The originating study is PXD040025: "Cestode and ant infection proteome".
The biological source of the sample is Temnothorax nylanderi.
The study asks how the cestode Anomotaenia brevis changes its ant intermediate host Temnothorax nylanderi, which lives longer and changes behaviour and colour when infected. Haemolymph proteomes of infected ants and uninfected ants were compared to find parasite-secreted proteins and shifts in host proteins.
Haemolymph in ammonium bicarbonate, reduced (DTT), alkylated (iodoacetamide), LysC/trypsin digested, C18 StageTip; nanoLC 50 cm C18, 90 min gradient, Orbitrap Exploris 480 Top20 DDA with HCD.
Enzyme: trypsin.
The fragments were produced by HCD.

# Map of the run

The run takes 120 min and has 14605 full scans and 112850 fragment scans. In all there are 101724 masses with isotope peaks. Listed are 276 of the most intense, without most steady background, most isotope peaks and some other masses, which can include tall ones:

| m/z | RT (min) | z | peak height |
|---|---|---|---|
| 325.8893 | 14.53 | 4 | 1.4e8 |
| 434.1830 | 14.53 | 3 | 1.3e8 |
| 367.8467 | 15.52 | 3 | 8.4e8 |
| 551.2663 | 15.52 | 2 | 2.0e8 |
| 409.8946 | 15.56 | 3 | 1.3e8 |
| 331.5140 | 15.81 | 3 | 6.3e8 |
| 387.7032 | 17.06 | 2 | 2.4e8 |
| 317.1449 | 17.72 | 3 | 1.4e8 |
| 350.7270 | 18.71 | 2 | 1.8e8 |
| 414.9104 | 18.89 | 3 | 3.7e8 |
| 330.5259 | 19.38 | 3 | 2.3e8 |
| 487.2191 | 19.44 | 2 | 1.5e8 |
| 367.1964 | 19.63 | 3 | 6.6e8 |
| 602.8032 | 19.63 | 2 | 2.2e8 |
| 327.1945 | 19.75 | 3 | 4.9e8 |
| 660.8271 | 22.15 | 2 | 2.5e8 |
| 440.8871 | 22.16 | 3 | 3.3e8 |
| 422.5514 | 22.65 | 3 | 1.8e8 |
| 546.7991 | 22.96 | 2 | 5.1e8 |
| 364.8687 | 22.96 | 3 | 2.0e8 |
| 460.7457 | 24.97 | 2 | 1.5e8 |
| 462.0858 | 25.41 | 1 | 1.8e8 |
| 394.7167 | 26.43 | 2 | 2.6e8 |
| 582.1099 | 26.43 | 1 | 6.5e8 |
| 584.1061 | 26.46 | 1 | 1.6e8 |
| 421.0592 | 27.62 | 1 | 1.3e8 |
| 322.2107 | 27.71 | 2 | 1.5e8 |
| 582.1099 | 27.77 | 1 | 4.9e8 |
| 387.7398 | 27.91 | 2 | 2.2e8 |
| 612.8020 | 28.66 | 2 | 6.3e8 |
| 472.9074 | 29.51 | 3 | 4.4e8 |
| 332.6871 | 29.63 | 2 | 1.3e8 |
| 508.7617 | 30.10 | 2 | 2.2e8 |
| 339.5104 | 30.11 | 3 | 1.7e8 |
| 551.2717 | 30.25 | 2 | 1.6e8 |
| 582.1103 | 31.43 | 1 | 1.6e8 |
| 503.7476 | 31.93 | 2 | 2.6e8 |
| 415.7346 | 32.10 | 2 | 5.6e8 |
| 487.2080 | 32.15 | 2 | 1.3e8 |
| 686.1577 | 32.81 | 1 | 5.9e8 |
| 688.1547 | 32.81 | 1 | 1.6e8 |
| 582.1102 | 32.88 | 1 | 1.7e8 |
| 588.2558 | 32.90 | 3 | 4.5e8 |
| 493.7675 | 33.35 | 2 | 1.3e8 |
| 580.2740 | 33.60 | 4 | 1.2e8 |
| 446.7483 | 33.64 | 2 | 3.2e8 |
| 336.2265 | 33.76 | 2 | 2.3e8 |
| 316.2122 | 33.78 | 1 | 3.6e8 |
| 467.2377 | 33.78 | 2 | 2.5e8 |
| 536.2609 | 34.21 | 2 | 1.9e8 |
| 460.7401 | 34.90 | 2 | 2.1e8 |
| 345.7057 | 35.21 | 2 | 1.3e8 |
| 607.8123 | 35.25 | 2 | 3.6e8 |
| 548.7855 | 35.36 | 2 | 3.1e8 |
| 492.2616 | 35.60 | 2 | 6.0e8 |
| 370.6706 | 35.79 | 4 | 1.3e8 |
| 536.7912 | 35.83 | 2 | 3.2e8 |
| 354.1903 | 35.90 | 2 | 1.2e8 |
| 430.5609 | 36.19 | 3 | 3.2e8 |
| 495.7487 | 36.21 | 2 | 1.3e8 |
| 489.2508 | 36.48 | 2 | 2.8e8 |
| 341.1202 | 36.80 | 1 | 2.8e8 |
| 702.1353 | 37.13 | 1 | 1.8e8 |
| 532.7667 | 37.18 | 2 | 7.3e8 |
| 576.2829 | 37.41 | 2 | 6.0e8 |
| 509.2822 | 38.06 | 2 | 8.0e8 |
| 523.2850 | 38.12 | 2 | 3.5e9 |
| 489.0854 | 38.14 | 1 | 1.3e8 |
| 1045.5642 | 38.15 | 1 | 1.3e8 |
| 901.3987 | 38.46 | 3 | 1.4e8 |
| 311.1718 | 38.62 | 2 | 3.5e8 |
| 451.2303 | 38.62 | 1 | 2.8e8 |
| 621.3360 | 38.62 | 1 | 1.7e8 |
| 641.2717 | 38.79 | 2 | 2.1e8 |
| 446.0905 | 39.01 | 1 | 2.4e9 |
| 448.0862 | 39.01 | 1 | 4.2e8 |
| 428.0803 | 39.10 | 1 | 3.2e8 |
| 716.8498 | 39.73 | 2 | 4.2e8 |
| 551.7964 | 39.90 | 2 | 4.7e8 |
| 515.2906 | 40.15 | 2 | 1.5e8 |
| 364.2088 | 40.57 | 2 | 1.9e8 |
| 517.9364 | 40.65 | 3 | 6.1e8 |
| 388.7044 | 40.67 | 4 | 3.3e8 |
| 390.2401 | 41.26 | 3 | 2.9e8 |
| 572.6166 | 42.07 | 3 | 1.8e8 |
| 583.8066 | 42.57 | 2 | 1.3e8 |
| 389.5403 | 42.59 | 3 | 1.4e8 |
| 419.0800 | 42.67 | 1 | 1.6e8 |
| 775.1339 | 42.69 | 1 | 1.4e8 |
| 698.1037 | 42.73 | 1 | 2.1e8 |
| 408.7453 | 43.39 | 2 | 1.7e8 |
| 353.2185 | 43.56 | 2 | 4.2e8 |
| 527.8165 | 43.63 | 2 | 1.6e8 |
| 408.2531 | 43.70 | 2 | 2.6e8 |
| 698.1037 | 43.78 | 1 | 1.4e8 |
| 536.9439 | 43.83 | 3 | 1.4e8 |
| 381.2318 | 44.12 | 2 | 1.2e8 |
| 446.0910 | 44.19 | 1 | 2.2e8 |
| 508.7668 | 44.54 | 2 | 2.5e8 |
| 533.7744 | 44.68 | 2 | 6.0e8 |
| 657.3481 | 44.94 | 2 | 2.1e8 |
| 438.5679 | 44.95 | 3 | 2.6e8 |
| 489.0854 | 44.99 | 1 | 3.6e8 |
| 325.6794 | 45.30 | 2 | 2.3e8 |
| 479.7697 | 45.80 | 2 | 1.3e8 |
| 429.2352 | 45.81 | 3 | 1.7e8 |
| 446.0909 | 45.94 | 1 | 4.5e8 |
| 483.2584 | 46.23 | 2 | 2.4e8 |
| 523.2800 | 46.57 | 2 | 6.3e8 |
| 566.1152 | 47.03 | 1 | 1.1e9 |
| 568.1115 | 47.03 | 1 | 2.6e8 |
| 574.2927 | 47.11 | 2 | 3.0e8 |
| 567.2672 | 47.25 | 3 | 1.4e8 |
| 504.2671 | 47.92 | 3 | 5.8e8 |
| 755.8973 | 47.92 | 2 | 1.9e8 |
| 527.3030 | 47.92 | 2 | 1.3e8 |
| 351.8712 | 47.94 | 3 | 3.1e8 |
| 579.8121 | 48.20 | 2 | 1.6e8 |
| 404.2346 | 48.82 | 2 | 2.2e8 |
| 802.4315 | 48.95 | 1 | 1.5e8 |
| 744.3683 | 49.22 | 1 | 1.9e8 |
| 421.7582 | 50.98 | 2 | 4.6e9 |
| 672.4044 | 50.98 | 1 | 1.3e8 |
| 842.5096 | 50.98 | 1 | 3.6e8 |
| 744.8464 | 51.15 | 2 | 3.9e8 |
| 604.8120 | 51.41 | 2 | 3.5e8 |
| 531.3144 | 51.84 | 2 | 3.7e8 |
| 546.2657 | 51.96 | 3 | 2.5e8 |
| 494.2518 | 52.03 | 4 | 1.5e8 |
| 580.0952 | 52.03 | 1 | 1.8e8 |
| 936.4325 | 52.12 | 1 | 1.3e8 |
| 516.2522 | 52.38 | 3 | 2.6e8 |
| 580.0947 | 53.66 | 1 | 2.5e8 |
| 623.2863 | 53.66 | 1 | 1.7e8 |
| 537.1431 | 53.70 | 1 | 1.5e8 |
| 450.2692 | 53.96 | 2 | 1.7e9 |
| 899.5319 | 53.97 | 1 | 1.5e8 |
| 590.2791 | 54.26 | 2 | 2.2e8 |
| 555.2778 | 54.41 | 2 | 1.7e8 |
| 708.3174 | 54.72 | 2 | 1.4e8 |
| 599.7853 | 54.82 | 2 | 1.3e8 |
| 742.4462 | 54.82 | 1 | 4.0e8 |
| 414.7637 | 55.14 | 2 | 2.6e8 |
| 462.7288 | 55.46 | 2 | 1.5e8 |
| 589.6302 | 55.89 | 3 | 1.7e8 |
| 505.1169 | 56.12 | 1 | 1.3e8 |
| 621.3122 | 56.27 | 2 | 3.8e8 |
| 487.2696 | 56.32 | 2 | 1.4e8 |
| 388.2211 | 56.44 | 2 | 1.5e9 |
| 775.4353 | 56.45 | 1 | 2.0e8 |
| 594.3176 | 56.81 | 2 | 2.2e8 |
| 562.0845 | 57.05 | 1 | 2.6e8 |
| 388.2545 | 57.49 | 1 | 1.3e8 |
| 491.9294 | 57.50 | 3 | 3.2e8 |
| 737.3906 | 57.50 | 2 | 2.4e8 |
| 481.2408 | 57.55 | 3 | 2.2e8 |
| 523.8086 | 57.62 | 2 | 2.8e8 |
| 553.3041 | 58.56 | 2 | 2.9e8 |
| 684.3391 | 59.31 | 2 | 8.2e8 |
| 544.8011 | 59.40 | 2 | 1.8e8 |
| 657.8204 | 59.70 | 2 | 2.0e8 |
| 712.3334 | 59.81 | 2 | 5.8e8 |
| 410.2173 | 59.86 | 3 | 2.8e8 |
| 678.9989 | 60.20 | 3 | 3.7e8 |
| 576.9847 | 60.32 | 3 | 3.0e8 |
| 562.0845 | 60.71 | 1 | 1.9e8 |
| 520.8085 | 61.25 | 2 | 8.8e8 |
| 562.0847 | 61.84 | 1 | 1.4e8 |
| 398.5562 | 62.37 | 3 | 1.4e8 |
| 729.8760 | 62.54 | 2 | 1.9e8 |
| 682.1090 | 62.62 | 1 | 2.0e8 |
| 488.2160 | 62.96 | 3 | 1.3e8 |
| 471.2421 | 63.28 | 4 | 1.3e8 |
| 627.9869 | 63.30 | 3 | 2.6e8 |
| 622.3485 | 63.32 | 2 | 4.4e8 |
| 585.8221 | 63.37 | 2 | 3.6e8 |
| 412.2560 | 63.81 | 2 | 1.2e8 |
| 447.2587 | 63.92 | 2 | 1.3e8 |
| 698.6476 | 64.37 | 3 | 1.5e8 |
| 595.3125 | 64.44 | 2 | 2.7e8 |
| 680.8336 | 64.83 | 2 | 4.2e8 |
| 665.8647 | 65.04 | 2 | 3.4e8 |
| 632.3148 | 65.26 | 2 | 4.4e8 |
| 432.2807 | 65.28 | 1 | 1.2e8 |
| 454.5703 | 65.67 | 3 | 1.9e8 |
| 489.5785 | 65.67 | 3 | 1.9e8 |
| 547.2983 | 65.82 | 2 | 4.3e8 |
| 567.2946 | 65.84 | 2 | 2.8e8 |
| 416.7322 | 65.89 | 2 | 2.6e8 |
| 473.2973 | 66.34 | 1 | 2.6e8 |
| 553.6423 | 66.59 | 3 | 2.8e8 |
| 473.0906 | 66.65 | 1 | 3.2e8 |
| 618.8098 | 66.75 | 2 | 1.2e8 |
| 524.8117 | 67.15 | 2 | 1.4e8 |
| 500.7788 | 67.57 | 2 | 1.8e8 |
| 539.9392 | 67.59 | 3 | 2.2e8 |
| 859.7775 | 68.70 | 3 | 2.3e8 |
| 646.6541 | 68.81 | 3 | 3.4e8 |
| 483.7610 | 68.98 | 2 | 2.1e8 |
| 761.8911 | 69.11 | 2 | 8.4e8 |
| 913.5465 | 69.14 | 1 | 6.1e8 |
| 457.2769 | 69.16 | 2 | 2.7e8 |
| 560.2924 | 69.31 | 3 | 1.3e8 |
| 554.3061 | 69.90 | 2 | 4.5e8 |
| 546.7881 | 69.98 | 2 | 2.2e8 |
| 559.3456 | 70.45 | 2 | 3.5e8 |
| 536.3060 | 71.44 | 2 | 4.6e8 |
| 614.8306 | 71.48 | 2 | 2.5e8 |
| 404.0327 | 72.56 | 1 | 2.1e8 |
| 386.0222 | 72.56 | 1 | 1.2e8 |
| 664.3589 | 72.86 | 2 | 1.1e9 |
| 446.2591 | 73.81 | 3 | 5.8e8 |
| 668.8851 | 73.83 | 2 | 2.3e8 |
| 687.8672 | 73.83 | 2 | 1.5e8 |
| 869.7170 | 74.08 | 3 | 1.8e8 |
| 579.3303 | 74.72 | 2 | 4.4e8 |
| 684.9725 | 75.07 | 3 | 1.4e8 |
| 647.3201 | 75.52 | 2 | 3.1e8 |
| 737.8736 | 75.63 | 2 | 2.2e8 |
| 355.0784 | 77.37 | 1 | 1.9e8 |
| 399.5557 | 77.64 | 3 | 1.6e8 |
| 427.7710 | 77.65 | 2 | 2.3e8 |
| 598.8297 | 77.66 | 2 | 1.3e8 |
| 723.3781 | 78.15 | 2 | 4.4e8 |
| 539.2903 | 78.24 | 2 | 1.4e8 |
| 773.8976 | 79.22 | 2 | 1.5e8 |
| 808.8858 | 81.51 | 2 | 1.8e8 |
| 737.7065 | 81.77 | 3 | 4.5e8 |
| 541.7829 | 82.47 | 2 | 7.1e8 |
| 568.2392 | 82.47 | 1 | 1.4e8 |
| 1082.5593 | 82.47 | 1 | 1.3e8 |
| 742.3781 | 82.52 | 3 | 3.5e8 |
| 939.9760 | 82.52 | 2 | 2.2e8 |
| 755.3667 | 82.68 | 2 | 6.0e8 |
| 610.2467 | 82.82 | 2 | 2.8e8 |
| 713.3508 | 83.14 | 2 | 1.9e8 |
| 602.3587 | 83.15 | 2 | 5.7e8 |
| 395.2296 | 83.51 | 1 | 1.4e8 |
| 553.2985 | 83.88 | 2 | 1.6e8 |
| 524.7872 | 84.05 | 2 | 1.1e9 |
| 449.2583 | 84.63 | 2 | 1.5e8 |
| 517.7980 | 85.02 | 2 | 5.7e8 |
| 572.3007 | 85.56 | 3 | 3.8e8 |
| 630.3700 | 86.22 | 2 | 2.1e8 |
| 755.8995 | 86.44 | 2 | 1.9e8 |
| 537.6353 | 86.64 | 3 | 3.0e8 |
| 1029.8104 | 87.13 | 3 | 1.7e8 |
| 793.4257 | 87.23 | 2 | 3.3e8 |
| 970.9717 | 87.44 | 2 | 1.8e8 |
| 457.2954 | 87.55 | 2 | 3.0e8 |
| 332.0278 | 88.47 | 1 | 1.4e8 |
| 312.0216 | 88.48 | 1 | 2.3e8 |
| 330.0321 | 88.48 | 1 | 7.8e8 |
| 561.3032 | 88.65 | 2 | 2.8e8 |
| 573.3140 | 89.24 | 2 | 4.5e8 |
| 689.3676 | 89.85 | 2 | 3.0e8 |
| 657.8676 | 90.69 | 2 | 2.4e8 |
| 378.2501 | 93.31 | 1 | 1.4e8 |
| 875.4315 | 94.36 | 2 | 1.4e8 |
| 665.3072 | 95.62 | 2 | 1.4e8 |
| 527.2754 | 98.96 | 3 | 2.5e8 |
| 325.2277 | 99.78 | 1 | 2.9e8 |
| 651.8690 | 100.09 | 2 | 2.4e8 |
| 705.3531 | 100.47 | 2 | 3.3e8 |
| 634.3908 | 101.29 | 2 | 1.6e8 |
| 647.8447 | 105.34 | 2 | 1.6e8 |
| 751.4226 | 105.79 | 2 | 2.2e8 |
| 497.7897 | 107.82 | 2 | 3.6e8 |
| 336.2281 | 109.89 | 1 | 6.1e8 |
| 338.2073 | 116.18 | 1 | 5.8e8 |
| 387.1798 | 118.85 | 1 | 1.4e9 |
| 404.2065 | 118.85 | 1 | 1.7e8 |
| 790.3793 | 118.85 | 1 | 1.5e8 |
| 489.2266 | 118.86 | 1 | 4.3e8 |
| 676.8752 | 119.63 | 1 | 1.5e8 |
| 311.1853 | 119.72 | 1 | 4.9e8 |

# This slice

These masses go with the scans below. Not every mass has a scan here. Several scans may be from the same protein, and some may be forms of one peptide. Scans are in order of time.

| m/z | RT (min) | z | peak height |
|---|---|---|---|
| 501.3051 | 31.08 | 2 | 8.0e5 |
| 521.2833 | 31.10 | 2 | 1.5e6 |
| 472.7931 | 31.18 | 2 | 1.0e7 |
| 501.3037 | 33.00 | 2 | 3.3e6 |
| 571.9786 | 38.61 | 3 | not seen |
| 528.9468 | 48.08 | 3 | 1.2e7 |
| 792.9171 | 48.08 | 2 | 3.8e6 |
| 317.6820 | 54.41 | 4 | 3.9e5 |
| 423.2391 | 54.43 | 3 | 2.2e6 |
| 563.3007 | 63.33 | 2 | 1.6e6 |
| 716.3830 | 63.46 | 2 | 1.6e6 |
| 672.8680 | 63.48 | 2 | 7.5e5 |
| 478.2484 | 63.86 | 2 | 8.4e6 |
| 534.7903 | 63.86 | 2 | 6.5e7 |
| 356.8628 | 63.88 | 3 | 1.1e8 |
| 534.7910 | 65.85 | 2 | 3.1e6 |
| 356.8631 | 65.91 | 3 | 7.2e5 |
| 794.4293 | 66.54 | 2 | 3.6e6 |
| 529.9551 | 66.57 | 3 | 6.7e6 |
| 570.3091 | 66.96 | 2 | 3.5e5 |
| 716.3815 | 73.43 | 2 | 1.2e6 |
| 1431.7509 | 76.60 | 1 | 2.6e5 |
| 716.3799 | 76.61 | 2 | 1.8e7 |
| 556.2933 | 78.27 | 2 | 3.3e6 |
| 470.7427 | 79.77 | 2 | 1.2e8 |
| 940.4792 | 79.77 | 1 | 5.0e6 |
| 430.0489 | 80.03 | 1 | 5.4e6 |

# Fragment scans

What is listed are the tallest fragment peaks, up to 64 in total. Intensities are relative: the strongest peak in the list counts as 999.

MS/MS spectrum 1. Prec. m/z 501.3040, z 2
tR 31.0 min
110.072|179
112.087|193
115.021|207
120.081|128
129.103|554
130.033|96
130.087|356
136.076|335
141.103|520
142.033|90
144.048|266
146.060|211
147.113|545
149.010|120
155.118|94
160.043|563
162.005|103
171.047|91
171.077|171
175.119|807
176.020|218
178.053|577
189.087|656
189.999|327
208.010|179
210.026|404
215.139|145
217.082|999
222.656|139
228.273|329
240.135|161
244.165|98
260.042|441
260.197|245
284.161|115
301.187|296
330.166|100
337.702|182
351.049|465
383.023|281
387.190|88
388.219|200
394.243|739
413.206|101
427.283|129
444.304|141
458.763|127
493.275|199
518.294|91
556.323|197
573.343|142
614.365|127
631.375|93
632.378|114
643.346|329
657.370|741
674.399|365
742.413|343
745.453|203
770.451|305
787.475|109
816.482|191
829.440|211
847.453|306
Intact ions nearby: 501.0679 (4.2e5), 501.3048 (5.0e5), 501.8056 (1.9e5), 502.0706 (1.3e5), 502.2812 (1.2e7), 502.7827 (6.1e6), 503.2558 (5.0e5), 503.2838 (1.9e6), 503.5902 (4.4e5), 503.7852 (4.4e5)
First choice: K(cam)ASVEAVIK 0.30; or (cam)-KASVEAVIK 0.10; or another sequence or form 0.60
The fragments leave the site open.
From: Apolipophorins (DBV15_00558, A0A4S2KSG0, Temnothorax longispinosus), if the peptide is right
What each peak is under the best match: [(129.103, "y1-H2O"), (130.087, "y1-NH3"), (147.113, "y1"), (240.135, "b2-NH3"), (260.197, "y2"), (643.346, "b6"), (742.413, "b7"), (745.453, "y7"), (816.482, "y8")]

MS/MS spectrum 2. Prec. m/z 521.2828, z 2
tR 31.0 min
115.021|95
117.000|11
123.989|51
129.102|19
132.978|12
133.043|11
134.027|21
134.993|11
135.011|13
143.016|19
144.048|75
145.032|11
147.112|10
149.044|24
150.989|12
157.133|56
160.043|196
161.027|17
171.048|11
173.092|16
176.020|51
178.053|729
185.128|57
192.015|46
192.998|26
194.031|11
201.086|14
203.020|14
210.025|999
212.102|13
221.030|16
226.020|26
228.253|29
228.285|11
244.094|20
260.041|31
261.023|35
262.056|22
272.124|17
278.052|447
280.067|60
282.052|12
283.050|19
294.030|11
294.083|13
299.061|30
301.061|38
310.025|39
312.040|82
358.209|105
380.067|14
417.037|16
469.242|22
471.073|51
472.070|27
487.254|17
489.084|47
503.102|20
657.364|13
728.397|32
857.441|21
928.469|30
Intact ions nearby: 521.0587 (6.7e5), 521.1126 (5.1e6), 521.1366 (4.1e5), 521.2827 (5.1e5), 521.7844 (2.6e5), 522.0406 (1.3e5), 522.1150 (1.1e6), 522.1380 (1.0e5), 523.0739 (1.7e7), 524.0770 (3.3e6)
First choice: IAEAAVEPNK 0.90
From: Apolipophorins (DBV15_00558, A0A4S2KSG0, Temnothorax longispinosus)
What each peak is: [(129.102, "y1-H2O"), (147.112, "y1"), (157.133, "a2"), (185.128, "b2"), (358.209, "y3"), (469.242, "y4-H2O"), (487.254, "y4"), (657.364, "y6"), (728.397, "y7"), (857.441, "y8"), (928.469, "y9")]

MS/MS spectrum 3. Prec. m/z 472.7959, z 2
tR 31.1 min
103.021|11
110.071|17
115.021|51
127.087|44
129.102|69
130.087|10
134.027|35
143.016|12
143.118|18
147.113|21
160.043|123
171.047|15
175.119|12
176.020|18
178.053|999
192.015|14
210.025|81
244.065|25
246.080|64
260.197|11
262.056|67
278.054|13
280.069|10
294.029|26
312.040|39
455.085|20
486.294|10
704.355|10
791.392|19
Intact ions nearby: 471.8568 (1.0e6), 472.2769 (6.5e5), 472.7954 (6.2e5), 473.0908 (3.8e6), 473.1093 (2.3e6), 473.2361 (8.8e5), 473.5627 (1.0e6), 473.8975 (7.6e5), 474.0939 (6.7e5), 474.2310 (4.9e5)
First choice: KASVEAVIK 0.90
From: Apolipophorins (DBV15_00558, A0A4S2KSG0, Temnothorax longispinosus)
What each peak is: [(129.102, "y1-H2O"), (130.087, "y1-NH3"), (147.113, "y1"), (260.197, "y2")]

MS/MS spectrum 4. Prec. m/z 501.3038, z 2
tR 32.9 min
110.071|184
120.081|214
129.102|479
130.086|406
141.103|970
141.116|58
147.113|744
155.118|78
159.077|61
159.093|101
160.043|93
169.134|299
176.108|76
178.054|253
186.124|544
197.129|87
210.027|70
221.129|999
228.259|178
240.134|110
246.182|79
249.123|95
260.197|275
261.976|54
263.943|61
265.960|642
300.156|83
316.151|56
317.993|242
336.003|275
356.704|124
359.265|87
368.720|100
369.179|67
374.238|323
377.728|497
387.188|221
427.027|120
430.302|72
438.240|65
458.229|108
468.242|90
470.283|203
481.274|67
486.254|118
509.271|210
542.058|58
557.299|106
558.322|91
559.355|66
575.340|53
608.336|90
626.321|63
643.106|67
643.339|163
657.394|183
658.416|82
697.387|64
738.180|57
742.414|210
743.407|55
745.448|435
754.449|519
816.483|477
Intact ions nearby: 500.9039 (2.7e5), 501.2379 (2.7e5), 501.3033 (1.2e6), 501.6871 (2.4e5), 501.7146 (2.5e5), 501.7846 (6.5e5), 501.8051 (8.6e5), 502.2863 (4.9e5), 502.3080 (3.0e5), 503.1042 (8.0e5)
First choice: (cam)-KASVEAVIK 0.70; or K(cam)ASVEAVIK 0.20
The fragments leave the site open.
From: Apolipophorins (DBV15_00558, A0A4S2KSG0, Temnothorax longispinosus)
What each peak is under the best match: [(129.102, "y1-H2O"), (130.086, "y1-NH3"), (147.113, "y1"), (186.124, "b1"), (240.134, "b2-NH3"), (260.197, "y2"), (300.156, "int. VEA"), (316.151, "int. SVE"), (359.265, "y3"), (387.188, "int. ASVE"), (430.302, "y4"), (626.321, "b6-NH3"), (643.339, "b6"), (658.416, "y6"), (742.414, "b7"), (745.448, "y7"), (816.483, "y8")]

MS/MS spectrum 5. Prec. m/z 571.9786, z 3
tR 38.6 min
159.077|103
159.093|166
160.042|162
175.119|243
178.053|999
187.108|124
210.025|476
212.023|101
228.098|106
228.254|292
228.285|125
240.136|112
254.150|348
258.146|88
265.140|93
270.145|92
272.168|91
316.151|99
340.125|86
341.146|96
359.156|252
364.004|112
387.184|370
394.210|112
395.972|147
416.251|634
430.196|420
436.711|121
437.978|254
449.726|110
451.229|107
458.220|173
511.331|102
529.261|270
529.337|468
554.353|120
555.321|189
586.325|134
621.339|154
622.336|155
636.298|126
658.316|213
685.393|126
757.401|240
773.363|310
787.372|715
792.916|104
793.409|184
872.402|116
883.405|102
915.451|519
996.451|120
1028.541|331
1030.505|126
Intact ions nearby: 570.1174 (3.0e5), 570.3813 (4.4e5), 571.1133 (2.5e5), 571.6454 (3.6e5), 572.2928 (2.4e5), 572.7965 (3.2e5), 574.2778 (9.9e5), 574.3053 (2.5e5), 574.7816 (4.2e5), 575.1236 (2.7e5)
First choice: KASVEAVIKEEPQER via the M+1 peak 0.99
From: Apolipophorins (DBV15_00558, A0A4S2KSG0, Temnothorax longispinosus)
What each peak is: [(175.119, "y1"), (258.146, "b5 2+"), (265.140, "y4 2+"), (270.145, "b3-NH3"), (316.151, "int. SVE"), (586.325, "b6"), (658.316, "y5"), (685.393, "b7"), (757.401, "y13 2+"), (787.372, "y6"), (792.916, "y14 2+"), (915.451, "y7"), (1028.541, "y8")]

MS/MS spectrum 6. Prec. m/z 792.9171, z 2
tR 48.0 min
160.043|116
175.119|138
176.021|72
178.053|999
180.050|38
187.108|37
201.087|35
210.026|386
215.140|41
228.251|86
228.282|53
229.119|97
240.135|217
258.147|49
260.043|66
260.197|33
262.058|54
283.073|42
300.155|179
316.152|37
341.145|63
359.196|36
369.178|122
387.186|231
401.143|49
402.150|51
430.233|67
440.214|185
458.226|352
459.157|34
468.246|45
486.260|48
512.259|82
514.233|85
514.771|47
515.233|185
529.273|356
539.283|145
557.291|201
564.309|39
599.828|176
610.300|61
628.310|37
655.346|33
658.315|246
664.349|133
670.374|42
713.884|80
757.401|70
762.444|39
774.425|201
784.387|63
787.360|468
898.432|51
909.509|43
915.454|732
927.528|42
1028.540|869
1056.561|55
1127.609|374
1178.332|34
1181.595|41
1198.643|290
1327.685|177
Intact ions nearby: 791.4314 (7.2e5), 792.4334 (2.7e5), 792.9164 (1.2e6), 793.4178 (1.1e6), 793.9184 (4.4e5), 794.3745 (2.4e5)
First choice: ASVEAVIKEEPQER 0.99
From: Apolipophorins (DBV15_00558, A0A4S2KSG0, Temnothorax longispinosus)
What each peak is: [(175.119, "y1"), (187.108, "int. SV"), (201.087, "int. EA"), (229.119, "int. VE"), (240.135, "b3-H2O"), (258.147, "b3"), (300.155, "int. VEA"), (316.152, "int. SVE"), (359.196, "a4"), (369.178, "b4-H2O"), (387.186, "b4"), (430.233, "a5"), (440.214, "b5-H2O"), (458.226, "b5"), (514.771, "y8 2+"), (529.273, "y4"), (539.283, "b6-H2O"), (557.291, "b6"), (564.309, "y9 2+"), (599.828, "y10 2+"), (655.346, "y11-H2O 2+"), (658.315, "y5"), (664.349, "y11 2+"), (670.374, "b7"), (713.884, "y12 2+"), (757.401, "y13 2+"), (787.360, "y6"), (898.432, "y7-NH3"), (909.509, "b9-H2O"), (915.454, "y7"), (927.528, "b9"), (1028.540, "y8"), (1056.561, "b10"), (1127.609, "y9"), (1198.643, "y10"), (1327.685, "y11")]

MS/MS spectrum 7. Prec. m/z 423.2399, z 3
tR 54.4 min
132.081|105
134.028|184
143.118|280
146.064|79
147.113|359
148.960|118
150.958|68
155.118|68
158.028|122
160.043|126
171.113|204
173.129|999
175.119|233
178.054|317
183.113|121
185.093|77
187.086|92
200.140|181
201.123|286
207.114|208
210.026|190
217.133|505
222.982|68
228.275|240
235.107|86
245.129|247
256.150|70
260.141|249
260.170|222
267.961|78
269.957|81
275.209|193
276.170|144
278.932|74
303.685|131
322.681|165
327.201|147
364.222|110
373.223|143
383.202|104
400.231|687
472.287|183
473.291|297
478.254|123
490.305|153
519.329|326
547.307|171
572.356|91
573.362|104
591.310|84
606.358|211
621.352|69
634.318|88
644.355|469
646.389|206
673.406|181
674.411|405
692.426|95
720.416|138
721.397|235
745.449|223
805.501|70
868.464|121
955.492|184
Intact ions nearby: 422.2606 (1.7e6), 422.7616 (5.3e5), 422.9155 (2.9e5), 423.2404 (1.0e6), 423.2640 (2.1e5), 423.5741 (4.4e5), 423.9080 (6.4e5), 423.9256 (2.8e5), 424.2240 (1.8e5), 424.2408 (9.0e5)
First choice: AKLSFDSPFKK 0.99
From: Apolipophorins (DBV15_00558, A0A4S2KSG0, Temnothorax longispinosus)
What each peak is: [(147.113, "y1"), (183.113, "b2-NH3"), (200.140, "b2"), (260.170, "y4 2+"), (275.209, "y2"), (303.685, "y5 2+"), (478.254, "y8 2+"), (519.329, "y4"), (606.358, "y5"), (721.397, "y6"), (868.464, "y7"), (955.492, "y8")]

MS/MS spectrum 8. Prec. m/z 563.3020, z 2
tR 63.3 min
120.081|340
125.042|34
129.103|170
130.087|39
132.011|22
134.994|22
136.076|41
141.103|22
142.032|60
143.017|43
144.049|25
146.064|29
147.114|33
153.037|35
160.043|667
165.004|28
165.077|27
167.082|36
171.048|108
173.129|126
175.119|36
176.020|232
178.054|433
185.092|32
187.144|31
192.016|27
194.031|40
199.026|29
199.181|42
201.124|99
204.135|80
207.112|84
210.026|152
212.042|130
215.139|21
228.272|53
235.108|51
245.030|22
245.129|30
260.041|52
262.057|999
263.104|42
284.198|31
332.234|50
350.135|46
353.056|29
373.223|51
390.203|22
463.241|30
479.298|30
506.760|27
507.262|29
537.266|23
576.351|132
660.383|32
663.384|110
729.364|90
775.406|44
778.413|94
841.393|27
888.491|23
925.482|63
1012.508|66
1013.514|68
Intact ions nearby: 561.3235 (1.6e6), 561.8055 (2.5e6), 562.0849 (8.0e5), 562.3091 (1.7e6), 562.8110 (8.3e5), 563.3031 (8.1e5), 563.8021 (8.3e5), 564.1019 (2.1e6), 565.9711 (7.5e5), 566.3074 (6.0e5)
First choice: LSFDSPFK(cam)K 0.75; or another sequence or form 0.25
From: Apolipophorins (DBV15_00558, A0A4S2KSG0, Temnothorax longispinosus), if the peptide is right
What each peak is: [(120.081, "imm. F"), (129.103, "y1-H2O"), (130.087, "y1-NH3"), (147.114, "y1"), (173.129, "a2"), (201.124, "b2"), (332.234, "y2"), (350.135, "int. SFD"), (463.241, "y7 2+"), (479.298, "y3"), (506.760, "y8 2+"), (507.262, "y8 2+ iso1"), (576.351, "y4"), (663.384, "y5"), (778.413, "y6"), (925.482, "y7"), (1012.508, "y8"), (1013.514, "y8 iso1")]

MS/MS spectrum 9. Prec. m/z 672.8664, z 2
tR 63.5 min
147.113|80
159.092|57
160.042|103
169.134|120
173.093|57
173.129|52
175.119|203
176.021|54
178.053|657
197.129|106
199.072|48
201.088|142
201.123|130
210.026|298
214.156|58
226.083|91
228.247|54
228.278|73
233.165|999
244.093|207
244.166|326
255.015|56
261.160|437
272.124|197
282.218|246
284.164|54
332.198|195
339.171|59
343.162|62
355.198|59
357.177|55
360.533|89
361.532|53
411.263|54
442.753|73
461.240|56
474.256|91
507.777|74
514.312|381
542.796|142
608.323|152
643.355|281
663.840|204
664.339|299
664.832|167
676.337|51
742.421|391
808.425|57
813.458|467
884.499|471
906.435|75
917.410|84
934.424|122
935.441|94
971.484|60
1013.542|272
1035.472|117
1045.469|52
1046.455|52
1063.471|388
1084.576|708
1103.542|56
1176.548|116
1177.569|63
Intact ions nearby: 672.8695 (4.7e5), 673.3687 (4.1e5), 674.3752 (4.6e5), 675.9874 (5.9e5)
First choice: FIAEAAVEPNKR 0.99
From: Apolipophorins (DBV15_00558, A0A4S2KSG0, Temnothorax longispinosus)
What each peak is: [(173.093, "int. AE-CO"), (175.119, "y1"), (201.088, "int. AE"), (233.165, "a2"), (261.160, "b2"), (272.124, "int. AEA"), (332.198, "b3"), (343.162, "int. AEAA"), (442.753, "y8 2+"), (461.240, "b4"), (514.312, "y4"), (542.796, "y10 2+"), (643.355, "y5"), (742.421, "y6"), (813.458, "y7"), (884.499, "y8"), (1013.542, "y9"), (1084.576, "y10")]

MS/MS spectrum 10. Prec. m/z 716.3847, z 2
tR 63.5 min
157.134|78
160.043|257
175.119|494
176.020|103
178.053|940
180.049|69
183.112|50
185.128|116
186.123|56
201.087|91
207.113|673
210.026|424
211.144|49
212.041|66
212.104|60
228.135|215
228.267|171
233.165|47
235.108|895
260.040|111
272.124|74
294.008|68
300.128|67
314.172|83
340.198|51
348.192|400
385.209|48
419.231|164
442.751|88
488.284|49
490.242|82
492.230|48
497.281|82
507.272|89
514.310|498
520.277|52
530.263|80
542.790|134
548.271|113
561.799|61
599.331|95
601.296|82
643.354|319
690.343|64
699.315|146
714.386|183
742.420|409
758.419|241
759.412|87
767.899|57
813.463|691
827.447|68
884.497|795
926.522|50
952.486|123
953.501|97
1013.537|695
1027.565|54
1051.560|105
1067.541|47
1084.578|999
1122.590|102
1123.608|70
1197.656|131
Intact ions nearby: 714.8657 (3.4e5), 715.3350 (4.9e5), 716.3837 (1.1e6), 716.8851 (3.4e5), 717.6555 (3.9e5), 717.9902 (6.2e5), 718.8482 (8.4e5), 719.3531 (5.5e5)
Relative to scan 9, this peptide measures about 87.04 Da heavier. The peaks in common include that scan's y5, y6, y7, y8, y8 2+, y9, y10 and y10 2+. Shifted by that mass: scan 9's b2 to 348.192 (b3 here), b3 to 419.231 (b4 here), b4 to 548.271 (b5 here).
First choice: SFIAEAAVEPNKR 0.99
From: Apolipophorins (DBV15_00558, A0A4S2KSG0, Temnothorax longispinosus)
What each peak is: [(157.134, "int. IA-CO"), (175.119, "y1"), (185.128, "int. IA"), (201.087, "int. AE"), (207.113, "a2"), (212.104, "int. PN"), (235.108, "b2"), (272.124, "int. AEA"), (314.172, "int. IAE"), (340.198, "int. PNK"), (348.192, "b3"), (385.209, "int. IAEA"), (419.231, "b4"), (442.751, "y8 2+"), (497.281, "y4-NH3"), (507.272, "y9 2+"), (514.310, "y4"), (520.277, "a5"), (530.263, "b5-H2O"), (542.790, "y10 2+"), (548.271, "b5"), (599.331, "y11 2+"), (601.296, "b6-H2O"), (643.354, "y5"), (690.343, "b7"), (742.420, "y6"), (813.463, "y7"), (884.497, "y8"), (1013.537, "y9"), (1067.541, "y10-NH3"), (1084.578, "y10"), (1197.656, "y11")]

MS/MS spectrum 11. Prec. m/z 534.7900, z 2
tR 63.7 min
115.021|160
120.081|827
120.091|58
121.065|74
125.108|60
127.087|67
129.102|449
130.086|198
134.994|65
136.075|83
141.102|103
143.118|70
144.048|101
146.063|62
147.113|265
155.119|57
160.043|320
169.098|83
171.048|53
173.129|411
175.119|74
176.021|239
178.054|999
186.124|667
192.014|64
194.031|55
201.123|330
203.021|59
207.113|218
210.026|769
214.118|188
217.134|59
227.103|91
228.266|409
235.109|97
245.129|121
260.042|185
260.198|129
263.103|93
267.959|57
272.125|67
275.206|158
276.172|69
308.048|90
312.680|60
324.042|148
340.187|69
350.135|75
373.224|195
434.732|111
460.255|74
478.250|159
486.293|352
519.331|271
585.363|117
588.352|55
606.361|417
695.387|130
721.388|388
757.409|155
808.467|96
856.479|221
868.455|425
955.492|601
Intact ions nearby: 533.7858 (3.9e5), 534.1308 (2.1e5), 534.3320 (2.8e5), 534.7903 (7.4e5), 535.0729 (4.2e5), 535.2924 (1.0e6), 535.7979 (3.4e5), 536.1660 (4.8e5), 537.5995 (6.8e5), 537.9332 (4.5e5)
Relative to scan 7, this peptide measures about 199.13 Da lighter. The peaks in common include that scan's y1, y2, y4, y5, y6, y7, y8 and y8 2+.
First choice: LSFDSPFKK 0.99
From: Apolipophorins (DBV15_00558, A0A4S2KSG0, Temnothorax longispinosus)
What each peak is: [(120.081, "imm. F"), (129.102, "y1-H2O"), (130.086, "y1-NH3"), (147.113, "y1"), (173.129, "a2"), (201.123, "b2"), (275.206, "y2"), (350.135, "int. SFD"), (373.224, "int. PFK"), (434.732, "y7 2+"), (460.255, "int. SPFK"), (478.250, "y8 2+"), (519.331, "y4"), (588.352, "y5-H2O"), (606.361, "y5"), (721.388, "y6"), (868.455, "y7"), (955.492, "y8")]

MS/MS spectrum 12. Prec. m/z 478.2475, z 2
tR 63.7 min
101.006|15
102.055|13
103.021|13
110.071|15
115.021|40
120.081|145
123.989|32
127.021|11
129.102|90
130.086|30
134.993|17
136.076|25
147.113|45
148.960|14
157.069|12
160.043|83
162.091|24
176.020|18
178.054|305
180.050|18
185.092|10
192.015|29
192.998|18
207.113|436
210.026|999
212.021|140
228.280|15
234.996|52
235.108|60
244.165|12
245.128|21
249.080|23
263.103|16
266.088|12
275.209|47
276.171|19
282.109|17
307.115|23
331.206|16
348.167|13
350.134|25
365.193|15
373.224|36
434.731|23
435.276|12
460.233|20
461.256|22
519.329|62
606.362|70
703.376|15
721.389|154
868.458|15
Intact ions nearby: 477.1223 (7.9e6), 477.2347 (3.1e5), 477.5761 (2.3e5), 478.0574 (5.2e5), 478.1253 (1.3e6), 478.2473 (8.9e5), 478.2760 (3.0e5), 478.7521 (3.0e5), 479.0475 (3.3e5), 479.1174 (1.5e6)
Compared with scan 11, the neutral mass is about 113.08 Da lighter. The two peak together, so the shorter may have broken off the longer in the ion source. Shared peaks include that scan's y1, y2, y4, y5, y6, y7 and y7 2+.
First choice: SFDSPFKK 0.99
From: Apolipophorins (DBV15_00558, A0A4S2KSG0, Temnothorax longispinosus)
What each peak is: [(120.081, "imm. F"), (129.102, "y1-H2O"), (130.086, "y1-NH3"), (147.113, "y1"), (207.113, "a2"), (235.108, "b2"), (275.209, "y2"), (350.134, "b3"), (373.224, "int. PFK"), (434.731, "y7 2+"), (519.329, "y4"), (606.362, "y5"), (703.376, "y6-H2O"), (721.389, "y6"), (868.458, "y7")]

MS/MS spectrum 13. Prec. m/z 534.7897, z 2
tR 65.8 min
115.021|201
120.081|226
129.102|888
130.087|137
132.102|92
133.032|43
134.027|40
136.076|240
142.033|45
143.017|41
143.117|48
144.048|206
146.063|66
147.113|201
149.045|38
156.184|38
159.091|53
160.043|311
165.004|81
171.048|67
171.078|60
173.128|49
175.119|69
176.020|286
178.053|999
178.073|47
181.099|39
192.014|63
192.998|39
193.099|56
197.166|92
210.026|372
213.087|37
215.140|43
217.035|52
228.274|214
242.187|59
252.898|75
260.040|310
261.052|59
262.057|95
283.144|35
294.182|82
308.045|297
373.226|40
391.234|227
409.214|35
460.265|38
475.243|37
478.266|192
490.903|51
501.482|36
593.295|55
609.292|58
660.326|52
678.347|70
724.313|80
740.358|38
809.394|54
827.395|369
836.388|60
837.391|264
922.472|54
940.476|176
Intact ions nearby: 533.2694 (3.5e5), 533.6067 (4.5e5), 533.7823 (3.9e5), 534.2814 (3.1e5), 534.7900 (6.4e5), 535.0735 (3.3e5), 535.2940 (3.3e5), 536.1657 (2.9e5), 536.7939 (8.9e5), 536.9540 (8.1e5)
First choice: KLSFDSPFK 0.99
From: Apolipophorins (DBV15_00558, A0A4S2KSG0, Temnothorax longispinosus)
What each peak is: [(120.081, "imm. F"), (129.102, "y1-H2O"), (130.087, "y1-NH3"), (147.113, "y1"), (242.187, "b2"), (294.182, "y2"), (373.226, "y3-H2O"), (391.234, "y3"), (478.266, "y4"), (593.295, "y5"), (660.326, "b6-H2O"), (678.347, "b6"), (740.358, "y6"), (809.394, "y7-H2O"), (827.395, "y7"), (922.472, "b8"), (940.476, "y8")]

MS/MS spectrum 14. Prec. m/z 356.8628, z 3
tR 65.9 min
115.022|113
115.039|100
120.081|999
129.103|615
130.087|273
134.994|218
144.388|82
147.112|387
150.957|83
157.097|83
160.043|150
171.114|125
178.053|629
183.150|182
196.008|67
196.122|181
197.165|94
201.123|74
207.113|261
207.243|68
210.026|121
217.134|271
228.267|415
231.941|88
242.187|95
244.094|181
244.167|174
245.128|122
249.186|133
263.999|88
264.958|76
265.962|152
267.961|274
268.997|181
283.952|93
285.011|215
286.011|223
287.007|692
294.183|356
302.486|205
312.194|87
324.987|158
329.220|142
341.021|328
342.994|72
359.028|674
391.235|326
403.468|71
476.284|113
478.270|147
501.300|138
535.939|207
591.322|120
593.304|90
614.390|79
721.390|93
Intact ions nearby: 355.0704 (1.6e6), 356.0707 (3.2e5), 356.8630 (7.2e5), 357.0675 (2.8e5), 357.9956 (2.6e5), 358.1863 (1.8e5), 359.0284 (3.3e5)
Same neutral mass as scan 13, in a different charge state and at about the same time. The peaks in common include scan 13's b2, y1, y2, y3, y4 and y5.
First choice: KLSFDSPFK 0.99
From: Apolipophorins (DBV15_00558, A0A4S2KSG0, Temnothorax longispinosus)
What each peak is: [(120.081, "imm. F"), (129.103, "y1-H2O"), (130.087, "y1-NH3"), (147.112, "y1"), (196.122, "y3 2+"), (242.187, "b2"), (294.183, "y2"), (312.194, "b3-NH3"), (329.220, "b3"), (391.235, "y3"), (476.284, "b4"), (478.270, "y4"), (591.322, "b5"), (593.304, "y5")]

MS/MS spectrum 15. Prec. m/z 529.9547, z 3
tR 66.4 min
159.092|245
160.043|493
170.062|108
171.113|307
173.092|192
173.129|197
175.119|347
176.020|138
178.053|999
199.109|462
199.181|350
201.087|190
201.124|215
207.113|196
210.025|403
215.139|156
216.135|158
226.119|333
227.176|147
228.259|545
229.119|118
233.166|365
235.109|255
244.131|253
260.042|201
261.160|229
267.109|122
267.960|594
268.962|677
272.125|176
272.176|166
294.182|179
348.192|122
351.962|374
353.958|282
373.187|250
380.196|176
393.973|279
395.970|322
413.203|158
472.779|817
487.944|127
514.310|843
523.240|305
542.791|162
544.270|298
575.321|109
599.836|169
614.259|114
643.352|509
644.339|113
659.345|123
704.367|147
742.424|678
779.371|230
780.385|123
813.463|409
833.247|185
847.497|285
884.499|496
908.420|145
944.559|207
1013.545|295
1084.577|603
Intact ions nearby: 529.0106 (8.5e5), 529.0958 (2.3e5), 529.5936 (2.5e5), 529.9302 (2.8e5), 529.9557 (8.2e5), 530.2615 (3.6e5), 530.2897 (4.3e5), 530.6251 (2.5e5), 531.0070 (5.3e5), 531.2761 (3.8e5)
Compared with scan 10, the neutral mass is about 156.09 Da heavier. Shared peaks include that scan's y4, y5, y6, y7, y8, y9, y10 and y10 2+. Moved by the same mass: that scan's b4 to 575.321 (b5 here), b5 to 704.367 (b6 here).
First choice: (cam)-VSFIAEAAVEPNKR 0.65; or another sequence or form 0.35
From: Apolipophorins (DBV15_00558, A0A4S2KSG0, Temnothorax longispinosus), if the peptide is right
What each peak is: [(175.119, "y1"), (216.135, "a2"), (226.119, "b2-H2O"), (244.131, "b2"), (272.125, "int. AEA"), (348.192, "int. SFI"), (373.187, "b3-H2O"), (514.310, "y4"), (542.791, "y10 2+"), (575.321, "b5"), (643.352, "y5"), (704.367, "b6"), (742.424, "y6"), (813.463, "y7"), (884.499, "y8"), (1013.545, "y9"), (1084.577, "y10")]

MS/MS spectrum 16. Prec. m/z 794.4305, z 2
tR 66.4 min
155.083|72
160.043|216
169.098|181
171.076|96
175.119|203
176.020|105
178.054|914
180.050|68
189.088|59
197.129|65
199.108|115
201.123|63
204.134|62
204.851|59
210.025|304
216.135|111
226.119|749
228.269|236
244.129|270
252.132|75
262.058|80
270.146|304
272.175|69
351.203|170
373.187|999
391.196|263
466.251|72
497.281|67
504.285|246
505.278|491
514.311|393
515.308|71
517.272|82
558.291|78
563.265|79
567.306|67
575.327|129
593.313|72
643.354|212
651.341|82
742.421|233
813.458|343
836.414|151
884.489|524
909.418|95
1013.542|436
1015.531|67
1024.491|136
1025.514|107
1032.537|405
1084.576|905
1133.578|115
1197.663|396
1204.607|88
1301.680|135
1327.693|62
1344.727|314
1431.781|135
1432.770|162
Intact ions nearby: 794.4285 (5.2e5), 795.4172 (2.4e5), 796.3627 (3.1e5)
Against scan 10, the neutral mass is about 156.09 Da heavier. Recurring here: scan 10's y4, y5, y6, y7, y8, y9, y10 and y11. Moved by the same mass: scan 10's b2 to 391.196 (b3 here), b3 to 504.285 (b4 here), b4 to 575.327 (b5 here).
First choice: (cam)-VSFIAEAAVEPNKR 0.70; or another sequence or form 0.30
From: Apolipophorins (DBV15_00558, A0A4S2KSG0, Temnothorax longispinosus), if the peptide is right
What each peak is: [(175.119, "y1"), (216.135, "a2"), (226.119, "b2-H2O"), (244.129, "b2"), (373.187, "b3-H2O"), (391.196, "b3"), (497.281, "y4-NH3"), (504.285, "b4"), (514.311, "y4"), (575.327, "b5"), (643.354, "y5"), (742.421, "y6"), (813.458, "y7"), (884.489, "y8"), (1013.542, "y9"), (1084.576, "y10"), (1197.663, "y11"), (1327.693, "y12-NH3"), (1344.727, "y12")]

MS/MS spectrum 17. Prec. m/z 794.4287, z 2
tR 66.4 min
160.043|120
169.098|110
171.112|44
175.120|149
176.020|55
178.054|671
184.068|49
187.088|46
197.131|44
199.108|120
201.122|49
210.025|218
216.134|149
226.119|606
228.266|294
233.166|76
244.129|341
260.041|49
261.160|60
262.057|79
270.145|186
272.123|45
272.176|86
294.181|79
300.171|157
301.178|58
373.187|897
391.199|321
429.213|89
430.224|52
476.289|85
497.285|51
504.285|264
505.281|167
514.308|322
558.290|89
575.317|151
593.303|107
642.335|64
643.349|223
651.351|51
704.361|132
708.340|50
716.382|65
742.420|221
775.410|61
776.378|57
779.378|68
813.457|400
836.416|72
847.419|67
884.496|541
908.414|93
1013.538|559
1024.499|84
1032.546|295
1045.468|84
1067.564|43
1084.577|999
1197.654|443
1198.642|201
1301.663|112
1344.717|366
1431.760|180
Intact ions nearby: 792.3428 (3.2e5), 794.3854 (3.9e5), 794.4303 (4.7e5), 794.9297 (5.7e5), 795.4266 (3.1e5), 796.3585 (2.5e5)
Compared with scan 10, this peptide measures about 156.09 Da heavier. The peaks in common include scan 10's y4, y5, y6, y7, y8, y9, y10 and y11. Moved by the same mass: that scan's b2 to 391.199 (b3 here), b3 to 504.285 (b4 here), b4 to 575.317 (b5 here), b5 to 704.361 (b6 here).
First choice: (cam)-VSFIAEAAVEPNKR 0.85; or another sequence or form 0.15
From: Apolipophorins (DBV15_00558, A0A4S2KSG0, Temnothorax longispinosus)
What each peak is: [(171.112, "int. AV"), (175.120, "y1"), (216.134, "a2"), (226.119, "b2-H2O"), (233.166, "int. FI-CO"), (244.129, "b2"), (261.160, "int. FI"), (272.123, "int. AEA"), (373.187, "b3-H2O"), (391.199, "b3"), (476.289, "a4"), (497.285, "y4-NH3"), (504.285, "b4"), (514.308, "y4"), (575.317, "b5"), (643.349, "y5"), (704.361, "b6"), (716.382, "y13 2+"), (742.420, "y6"), (775.410, "b7"), (813.457, "y7"), (884.496, "y8"), (1013.538, "y9"), (1067.564, "y10-NH3"), (1084.577, "y10"), (1197.654, "y11"), (1344.717, "y12"), (1431.760, "y13")]

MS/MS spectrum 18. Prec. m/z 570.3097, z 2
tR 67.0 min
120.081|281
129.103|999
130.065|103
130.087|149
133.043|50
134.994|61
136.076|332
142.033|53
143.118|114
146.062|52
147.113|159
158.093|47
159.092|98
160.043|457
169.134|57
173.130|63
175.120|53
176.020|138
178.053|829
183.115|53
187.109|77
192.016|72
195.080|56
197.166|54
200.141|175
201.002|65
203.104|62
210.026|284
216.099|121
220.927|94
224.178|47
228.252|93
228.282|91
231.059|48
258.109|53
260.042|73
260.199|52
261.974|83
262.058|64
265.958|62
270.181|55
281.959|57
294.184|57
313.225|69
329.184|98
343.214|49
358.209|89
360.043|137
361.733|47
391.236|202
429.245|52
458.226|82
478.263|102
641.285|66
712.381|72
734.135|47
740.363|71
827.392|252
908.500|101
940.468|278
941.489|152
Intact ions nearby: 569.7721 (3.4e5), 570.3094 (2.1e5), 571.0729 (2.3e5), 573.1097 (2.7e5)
Against scan 14, the neutral mass is about 71.04 Da heavier. Shared peaks include scan 14's y1, y2, y3 and y4. Moved by the same mass: scan 14's b2 to 313.225 (b3 here).
First choice: AKLSFDSPFK 0.99
From: Apolipophorins (DBV15_00558, A0A4S2KSG0, Temnothorax longispinosus)
What each peak is: [(120.081, "imm. F"), (129.103, "y1-H2O"), (130.087, "y1-NH3"), (147.113, "y1"), (183.115, "b2-NH3"), (200.141, "b2"), (294.184, "y2"), (313.225, "b3"), (391.236, "y3"), (478.263, "y4"), (740.363, "y6"), (827.392, "y7"), (940.468, "y8")]

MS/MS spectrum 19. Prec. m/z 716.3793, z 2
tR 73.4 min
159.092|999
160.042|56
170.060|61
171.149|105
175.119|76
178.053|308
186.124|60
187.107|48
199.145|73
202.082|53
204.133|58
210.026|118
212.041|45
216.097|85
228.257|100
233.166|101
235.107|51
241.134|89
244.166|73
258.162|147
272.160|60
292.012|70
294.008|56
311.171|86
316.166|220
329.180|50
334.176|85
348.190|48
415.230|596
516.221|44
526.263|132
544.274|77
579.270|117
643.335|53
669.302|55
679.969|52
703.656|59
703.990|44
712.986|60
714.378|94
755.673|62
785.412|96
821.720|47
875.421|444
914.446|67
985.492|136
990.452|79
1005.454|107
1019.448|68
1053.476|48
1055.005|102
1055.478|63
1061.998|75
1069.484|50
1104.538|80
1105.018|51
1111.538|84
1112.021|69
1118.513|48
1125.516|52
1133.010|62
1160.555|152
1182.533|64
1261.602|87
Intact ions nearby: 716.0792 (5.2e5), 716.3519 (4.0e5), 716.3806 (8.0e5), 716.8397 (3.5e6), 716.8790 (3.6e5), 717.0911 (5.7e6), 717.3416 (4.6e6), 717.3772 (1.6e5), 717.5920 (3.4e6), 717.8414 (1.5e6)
First choice: no confident match

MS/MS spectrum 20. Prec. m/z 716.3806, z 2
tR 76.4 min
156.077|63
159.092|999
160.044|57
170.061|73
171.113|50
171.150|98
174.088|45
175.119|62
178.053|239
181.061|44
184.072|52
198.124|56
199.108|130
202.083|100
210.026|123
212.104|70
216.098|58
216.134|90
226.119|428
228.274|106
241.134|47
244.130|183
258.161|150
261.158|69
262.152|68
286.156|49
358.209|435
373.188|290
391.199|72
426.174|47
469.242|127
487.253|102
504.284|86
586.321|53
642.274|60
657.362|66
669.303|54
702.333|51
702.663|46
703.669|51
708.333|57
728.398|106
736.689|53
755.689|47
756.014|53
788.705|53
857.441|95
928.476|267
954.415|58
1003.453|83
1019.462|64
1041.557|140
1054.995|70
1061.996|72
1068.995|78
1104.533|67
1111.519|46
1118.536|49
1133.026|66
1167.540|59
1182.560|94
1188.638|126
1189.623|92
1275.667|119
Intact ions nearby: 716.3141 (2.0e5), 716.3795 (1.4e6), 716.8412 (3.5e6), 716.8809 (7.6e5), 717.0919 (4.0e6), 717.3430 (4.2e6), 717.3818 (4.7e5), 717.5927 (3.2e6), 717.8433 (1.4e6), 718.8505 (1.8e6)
Against scan 17, this peptide measures about 156.10 Da lighter. Recurring here: scan 17's b2, b3 and b4. Shifted by that mass: that scan's y4 to 358.209 (y3 here), y5 to 487.253 (y4 here), y6 to 586.321 (y5 here), y7 to 657.362 (y6 here), y8 to 728.398 (y7 here).
First choice: (cam)-VSFIAEAAVEPNK 0.85; or another sequence or form 0.15
From: Apolipophorins (DBV15_00558, A0A4S2KSG0, Temnothorax longispinosus)
What each peak is: [(171.113, "int. AV"), (212.104, "int. PN"), (216.134, "a2"), (226.119, "b2-H2O"), (244.130, "b2"), (261.158, "y2"), (358.209, "y3"), (373.188, "b3-H2O"), (391.199, "b3"), (469.242, "y4-H2O"), (487.253, "y4"), (504.284, "b4"), (586.321, "y5"), (657.362, "y6"), (728.398, "y7"), (857.441, "y8"), (928.476, "y9"), (1041.557, "y10"), (1188.638, "y11"), (1275.667, "y12")]

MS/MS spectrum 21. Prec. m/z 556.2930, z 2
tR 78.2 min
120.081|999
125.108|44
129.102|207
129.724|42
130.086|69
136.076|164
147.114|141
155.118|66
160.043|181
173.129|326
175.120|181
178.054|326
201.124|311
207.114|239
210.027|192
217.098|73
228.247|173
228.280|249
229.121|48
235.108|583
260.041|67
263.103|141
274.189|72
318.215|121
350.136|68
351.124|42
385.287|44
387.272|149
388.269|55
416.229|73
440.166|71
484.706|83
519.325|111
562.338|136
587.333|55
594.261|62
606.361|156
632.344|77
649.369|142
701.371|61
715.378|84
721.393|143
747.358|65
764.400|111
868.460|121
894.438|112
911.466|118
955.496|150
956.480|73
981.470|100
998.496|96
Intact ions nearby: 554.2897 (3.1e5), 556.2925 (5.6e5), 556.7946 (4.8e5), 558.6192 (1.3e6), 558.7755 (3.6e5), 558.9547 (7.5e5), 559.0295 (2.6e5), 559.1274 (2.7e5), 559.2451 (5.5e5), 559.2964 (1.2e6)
Relative to scan 11, the neutral mass is about 43.01 Da heavier. Recurring here: that scan's b2 and y1. Shifted by that mass: that scan's y2 to 318.215, y4 to 562.338, y5 to 649.369, y6 to 764.400, y7 to 911.466.
First choice: LSFDSPFK(carb)K 0.90
From: Apolipophorins (DBV15_00558, A0A4S2KSG0, Temnothorax longispinosus)
What each peak is: [(120.081, "imm. F"), (129.102, "y1-H2O"), (130.086, "y1-NH3"), (147.114, "y1"), (173.129, "a2"), (201.124, "b2"), (318.215, "y2"), (350.136, "int. SFD"), (416.229, "int. PFK(carb)"), (562.338, "y4"), (632.344, "y5-NH3"), (649.369, "y5"), (764.400, "y6"), (894.438, "y7-NH3"), (911.466, "y7"), (981.470, "y8-NH3"), (998.496, "y8")]

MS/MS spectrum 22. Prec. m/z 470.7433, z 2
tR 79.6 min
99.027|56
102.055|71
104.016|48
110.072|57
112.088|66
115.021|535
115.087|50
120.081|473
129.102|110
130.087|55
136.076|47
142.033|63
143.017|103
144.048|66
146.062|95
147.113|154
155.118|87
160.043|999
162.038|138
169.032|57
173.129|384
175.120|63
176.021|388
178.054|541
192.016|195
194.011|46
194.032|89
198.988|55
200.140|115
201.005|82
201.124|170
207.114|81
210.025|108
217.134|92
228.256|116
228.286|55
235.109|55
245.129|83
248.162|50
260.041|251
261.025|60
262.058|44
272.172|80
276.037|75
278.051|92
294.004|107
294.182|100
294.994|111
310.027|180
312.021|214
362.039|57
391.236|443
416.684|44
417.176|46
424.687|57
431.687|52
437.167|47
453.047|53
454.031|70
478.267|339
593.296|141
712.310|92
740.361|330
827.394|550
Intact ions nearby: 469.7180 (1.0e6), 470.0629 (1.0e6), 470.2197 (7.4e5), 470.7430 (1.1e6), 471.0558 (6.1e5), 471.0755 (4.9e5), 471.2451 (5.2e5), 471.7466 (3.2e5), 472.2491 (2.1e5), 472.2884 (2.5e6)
Relative to scan 13, the neutral mass is about 128.09 Da lighter. Recurring here: that scan's y1, y2, y3, y4, y5, y6 and y7.
First choice: LSFDSPFK 0.99
From: Apolipophorins (DBV15_00558, A0A4S2KSG0, Temnothorax longispinosus)
What each peak is: [(120.081, "imm. F"), (129.102, "y1-H2O"), (130.087, "y1-NH3"), (147.113, "y1"), (173.129, "a2"), (201.124, "b2"), (294.182, "y2"), (391.236, "y3"), (437.167, "int. SFDS"), (478.267, "y4"), (593.296, "y5"), (740.361, "y6"), (827.394, "y7")]

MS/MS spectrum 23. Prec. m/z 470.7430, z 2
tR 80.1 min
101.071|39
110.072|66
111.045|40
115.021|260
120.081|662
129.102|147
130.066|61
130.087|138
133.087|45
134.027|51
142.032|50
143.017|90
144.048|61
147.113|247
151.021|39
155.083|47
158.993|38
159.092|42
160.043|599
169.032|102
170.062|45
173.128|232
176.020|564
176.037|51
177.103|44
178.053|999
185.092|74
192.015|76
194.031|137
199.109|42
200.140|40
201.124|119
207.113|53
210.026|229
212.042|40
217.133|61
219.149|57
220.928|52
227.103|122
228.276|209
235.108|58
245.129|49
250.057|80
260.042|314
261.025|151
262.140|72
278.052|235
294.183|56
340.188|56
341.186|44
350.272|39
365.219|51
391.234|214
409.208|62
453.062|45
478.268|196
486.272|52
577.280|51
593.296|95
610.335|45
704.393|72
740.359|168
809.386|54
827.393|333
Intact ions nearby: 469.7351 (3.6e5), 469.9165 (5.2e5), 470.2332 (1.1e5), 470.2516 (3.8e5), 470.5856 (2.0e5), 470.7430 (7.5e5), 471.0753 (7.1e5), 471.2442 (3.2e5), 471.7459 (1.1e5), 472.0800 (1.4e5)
The same precursor as scan 22. The peaks in common include that scan's b2, y1, y2, y3, y4, y5, y6 and y7.
First choice: LSFDSPFK 0.99
From: Apolipophorins (DBV15_00558, A0A4S2KSG0, Temnothorax longispinosus)
What each peak is: [(120.081, "imm. F"), (129.102, "y1-H2O"), (130.087, "y1-NH3"), (147.113, "y1"), (173.128, "a2"), (201.124, "b2"), (294.183, "y2"), (391.234, "y3"), (478.268, "y4"), (593.296, "y5"), (740.359, "y6"), (809.386, "y7-H2O"), (827.393, "y7")]

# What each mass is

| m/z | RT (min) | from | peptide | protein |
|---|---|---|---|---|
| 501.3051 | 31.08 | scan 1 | K(cam)ASVEAVIK (only a guess) | Apolipophorins (A0A4S2KSG0), if the peptide is right |
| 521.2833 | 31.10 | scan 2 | IAEAAVEPNK | Apolipophorins (A0A4S2KSG0) |
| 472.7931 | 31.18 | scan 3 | KASVEAVIK | Apolipophorins (A0A4S2KSG0) |
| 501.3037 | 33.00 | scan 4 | (cam)-KASVEAVIK (site uncertain) | Apolipophorins (A0A4S2KSG0) |
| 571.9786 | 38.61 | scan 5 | KASVEAVIKEEPQER via the M+1 peak | Apolipophorins (A0A4S2KSG0) |
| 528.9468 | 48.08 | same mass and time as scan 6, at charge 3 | ASVEAVIKEEPQER | Apolipophorins (A0A4S2KSG0) |
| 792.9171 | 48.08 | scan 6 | ASVEAVIKEEPQER | Apolipophorins (A0A4S2KSG0) |
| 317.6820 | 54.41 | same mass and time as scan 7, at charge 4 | AKLSFDSPFKK | Apolipophorins (A0A4S2KSG0) |
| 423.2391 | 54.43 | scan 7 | AKLSFDSPFKK | Apolipophorins (A0A4S2KSG0) |
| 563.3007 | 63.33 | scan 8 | LSFDSPFK(cam)K (uncertain) | Apolipophorins (A0A4S2KSG0), if the peptide is right |
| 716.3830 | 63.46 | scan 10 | SFIAEAAVEPNKR | Apolipophorins (A0A4S2KSG0) |
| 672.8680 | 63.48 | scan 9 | FIAEAAVEPNKR | Apolipophorins (A0A4S2KSG0) |
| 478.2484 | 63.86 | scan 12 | SFDSPFKK | Apolipophorins (A0A4S2KSG0) |
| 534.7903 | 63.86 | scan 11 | LSFDSPFKK | Apolipophorins (A0A4S2KSG0) |
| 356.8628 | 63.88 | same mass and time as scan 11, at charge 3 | LSFDSPFKK | Apolipophorins (A0A4S2KSG0) |
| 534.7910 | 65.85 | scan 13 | KLSFDSPFK | Apolipophorins (A0A4S2KSG0) |
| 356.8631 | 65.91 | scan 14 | KLSFDSPFK | Apolipophorins (A0A4S2KSG0) |
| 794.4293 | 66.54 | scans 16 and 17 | (cam)-VSFIAEAAVEPNKR | Apolipophorins (A0A4S2KSG0) |
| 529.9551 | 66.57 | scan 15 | (cam)-VSFIAEAAVEPNKR (uncertain) | Apolipophorins (A0A4S2KSG0), if the peptide is right |
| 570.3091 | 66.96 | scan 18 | AKLSFDSPFK | Apolipophorins (A0A4S2KSG0) |
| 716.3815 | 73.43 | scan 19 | not assigned | - |
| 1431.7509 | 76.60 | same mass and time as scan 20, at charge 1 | (cam)-VSFIAEAAVEPNK | Apolipophorins (A0A4S2KSG0) |
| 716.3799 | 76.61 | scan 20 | (cam)-VSFIAEAAVEPNK | Apolipophorins (A0A4S2KSG0) |
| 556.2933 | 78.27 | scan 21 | LSFDSPFK(carb)K | Apolipophorins (A0A4S2KSG0) |
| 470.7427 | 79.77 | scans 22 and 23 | LSFDSPFK | Apolipophorins (A0A4S2KSG0) |
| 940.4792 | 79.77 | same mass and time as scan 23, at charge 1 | LSFDSPFK | Apolipophorins (A0A4S2KSG0) |
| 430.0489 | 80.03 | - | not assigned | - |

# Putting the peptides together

- Scans 2, 3, 4, 5, 6, 7, 9, 10, 11, 12, 13, 14, 17, 18, 20, 21, 22 and 23: 14 peptides of Apolipophorins (DBV15_00558, A0A4S2KSG0, Temnothorax longispinosus). These scans cover residues 1073-1111 of its 3437 residues. Scans 1, 8, 15 and 16 may belong here too.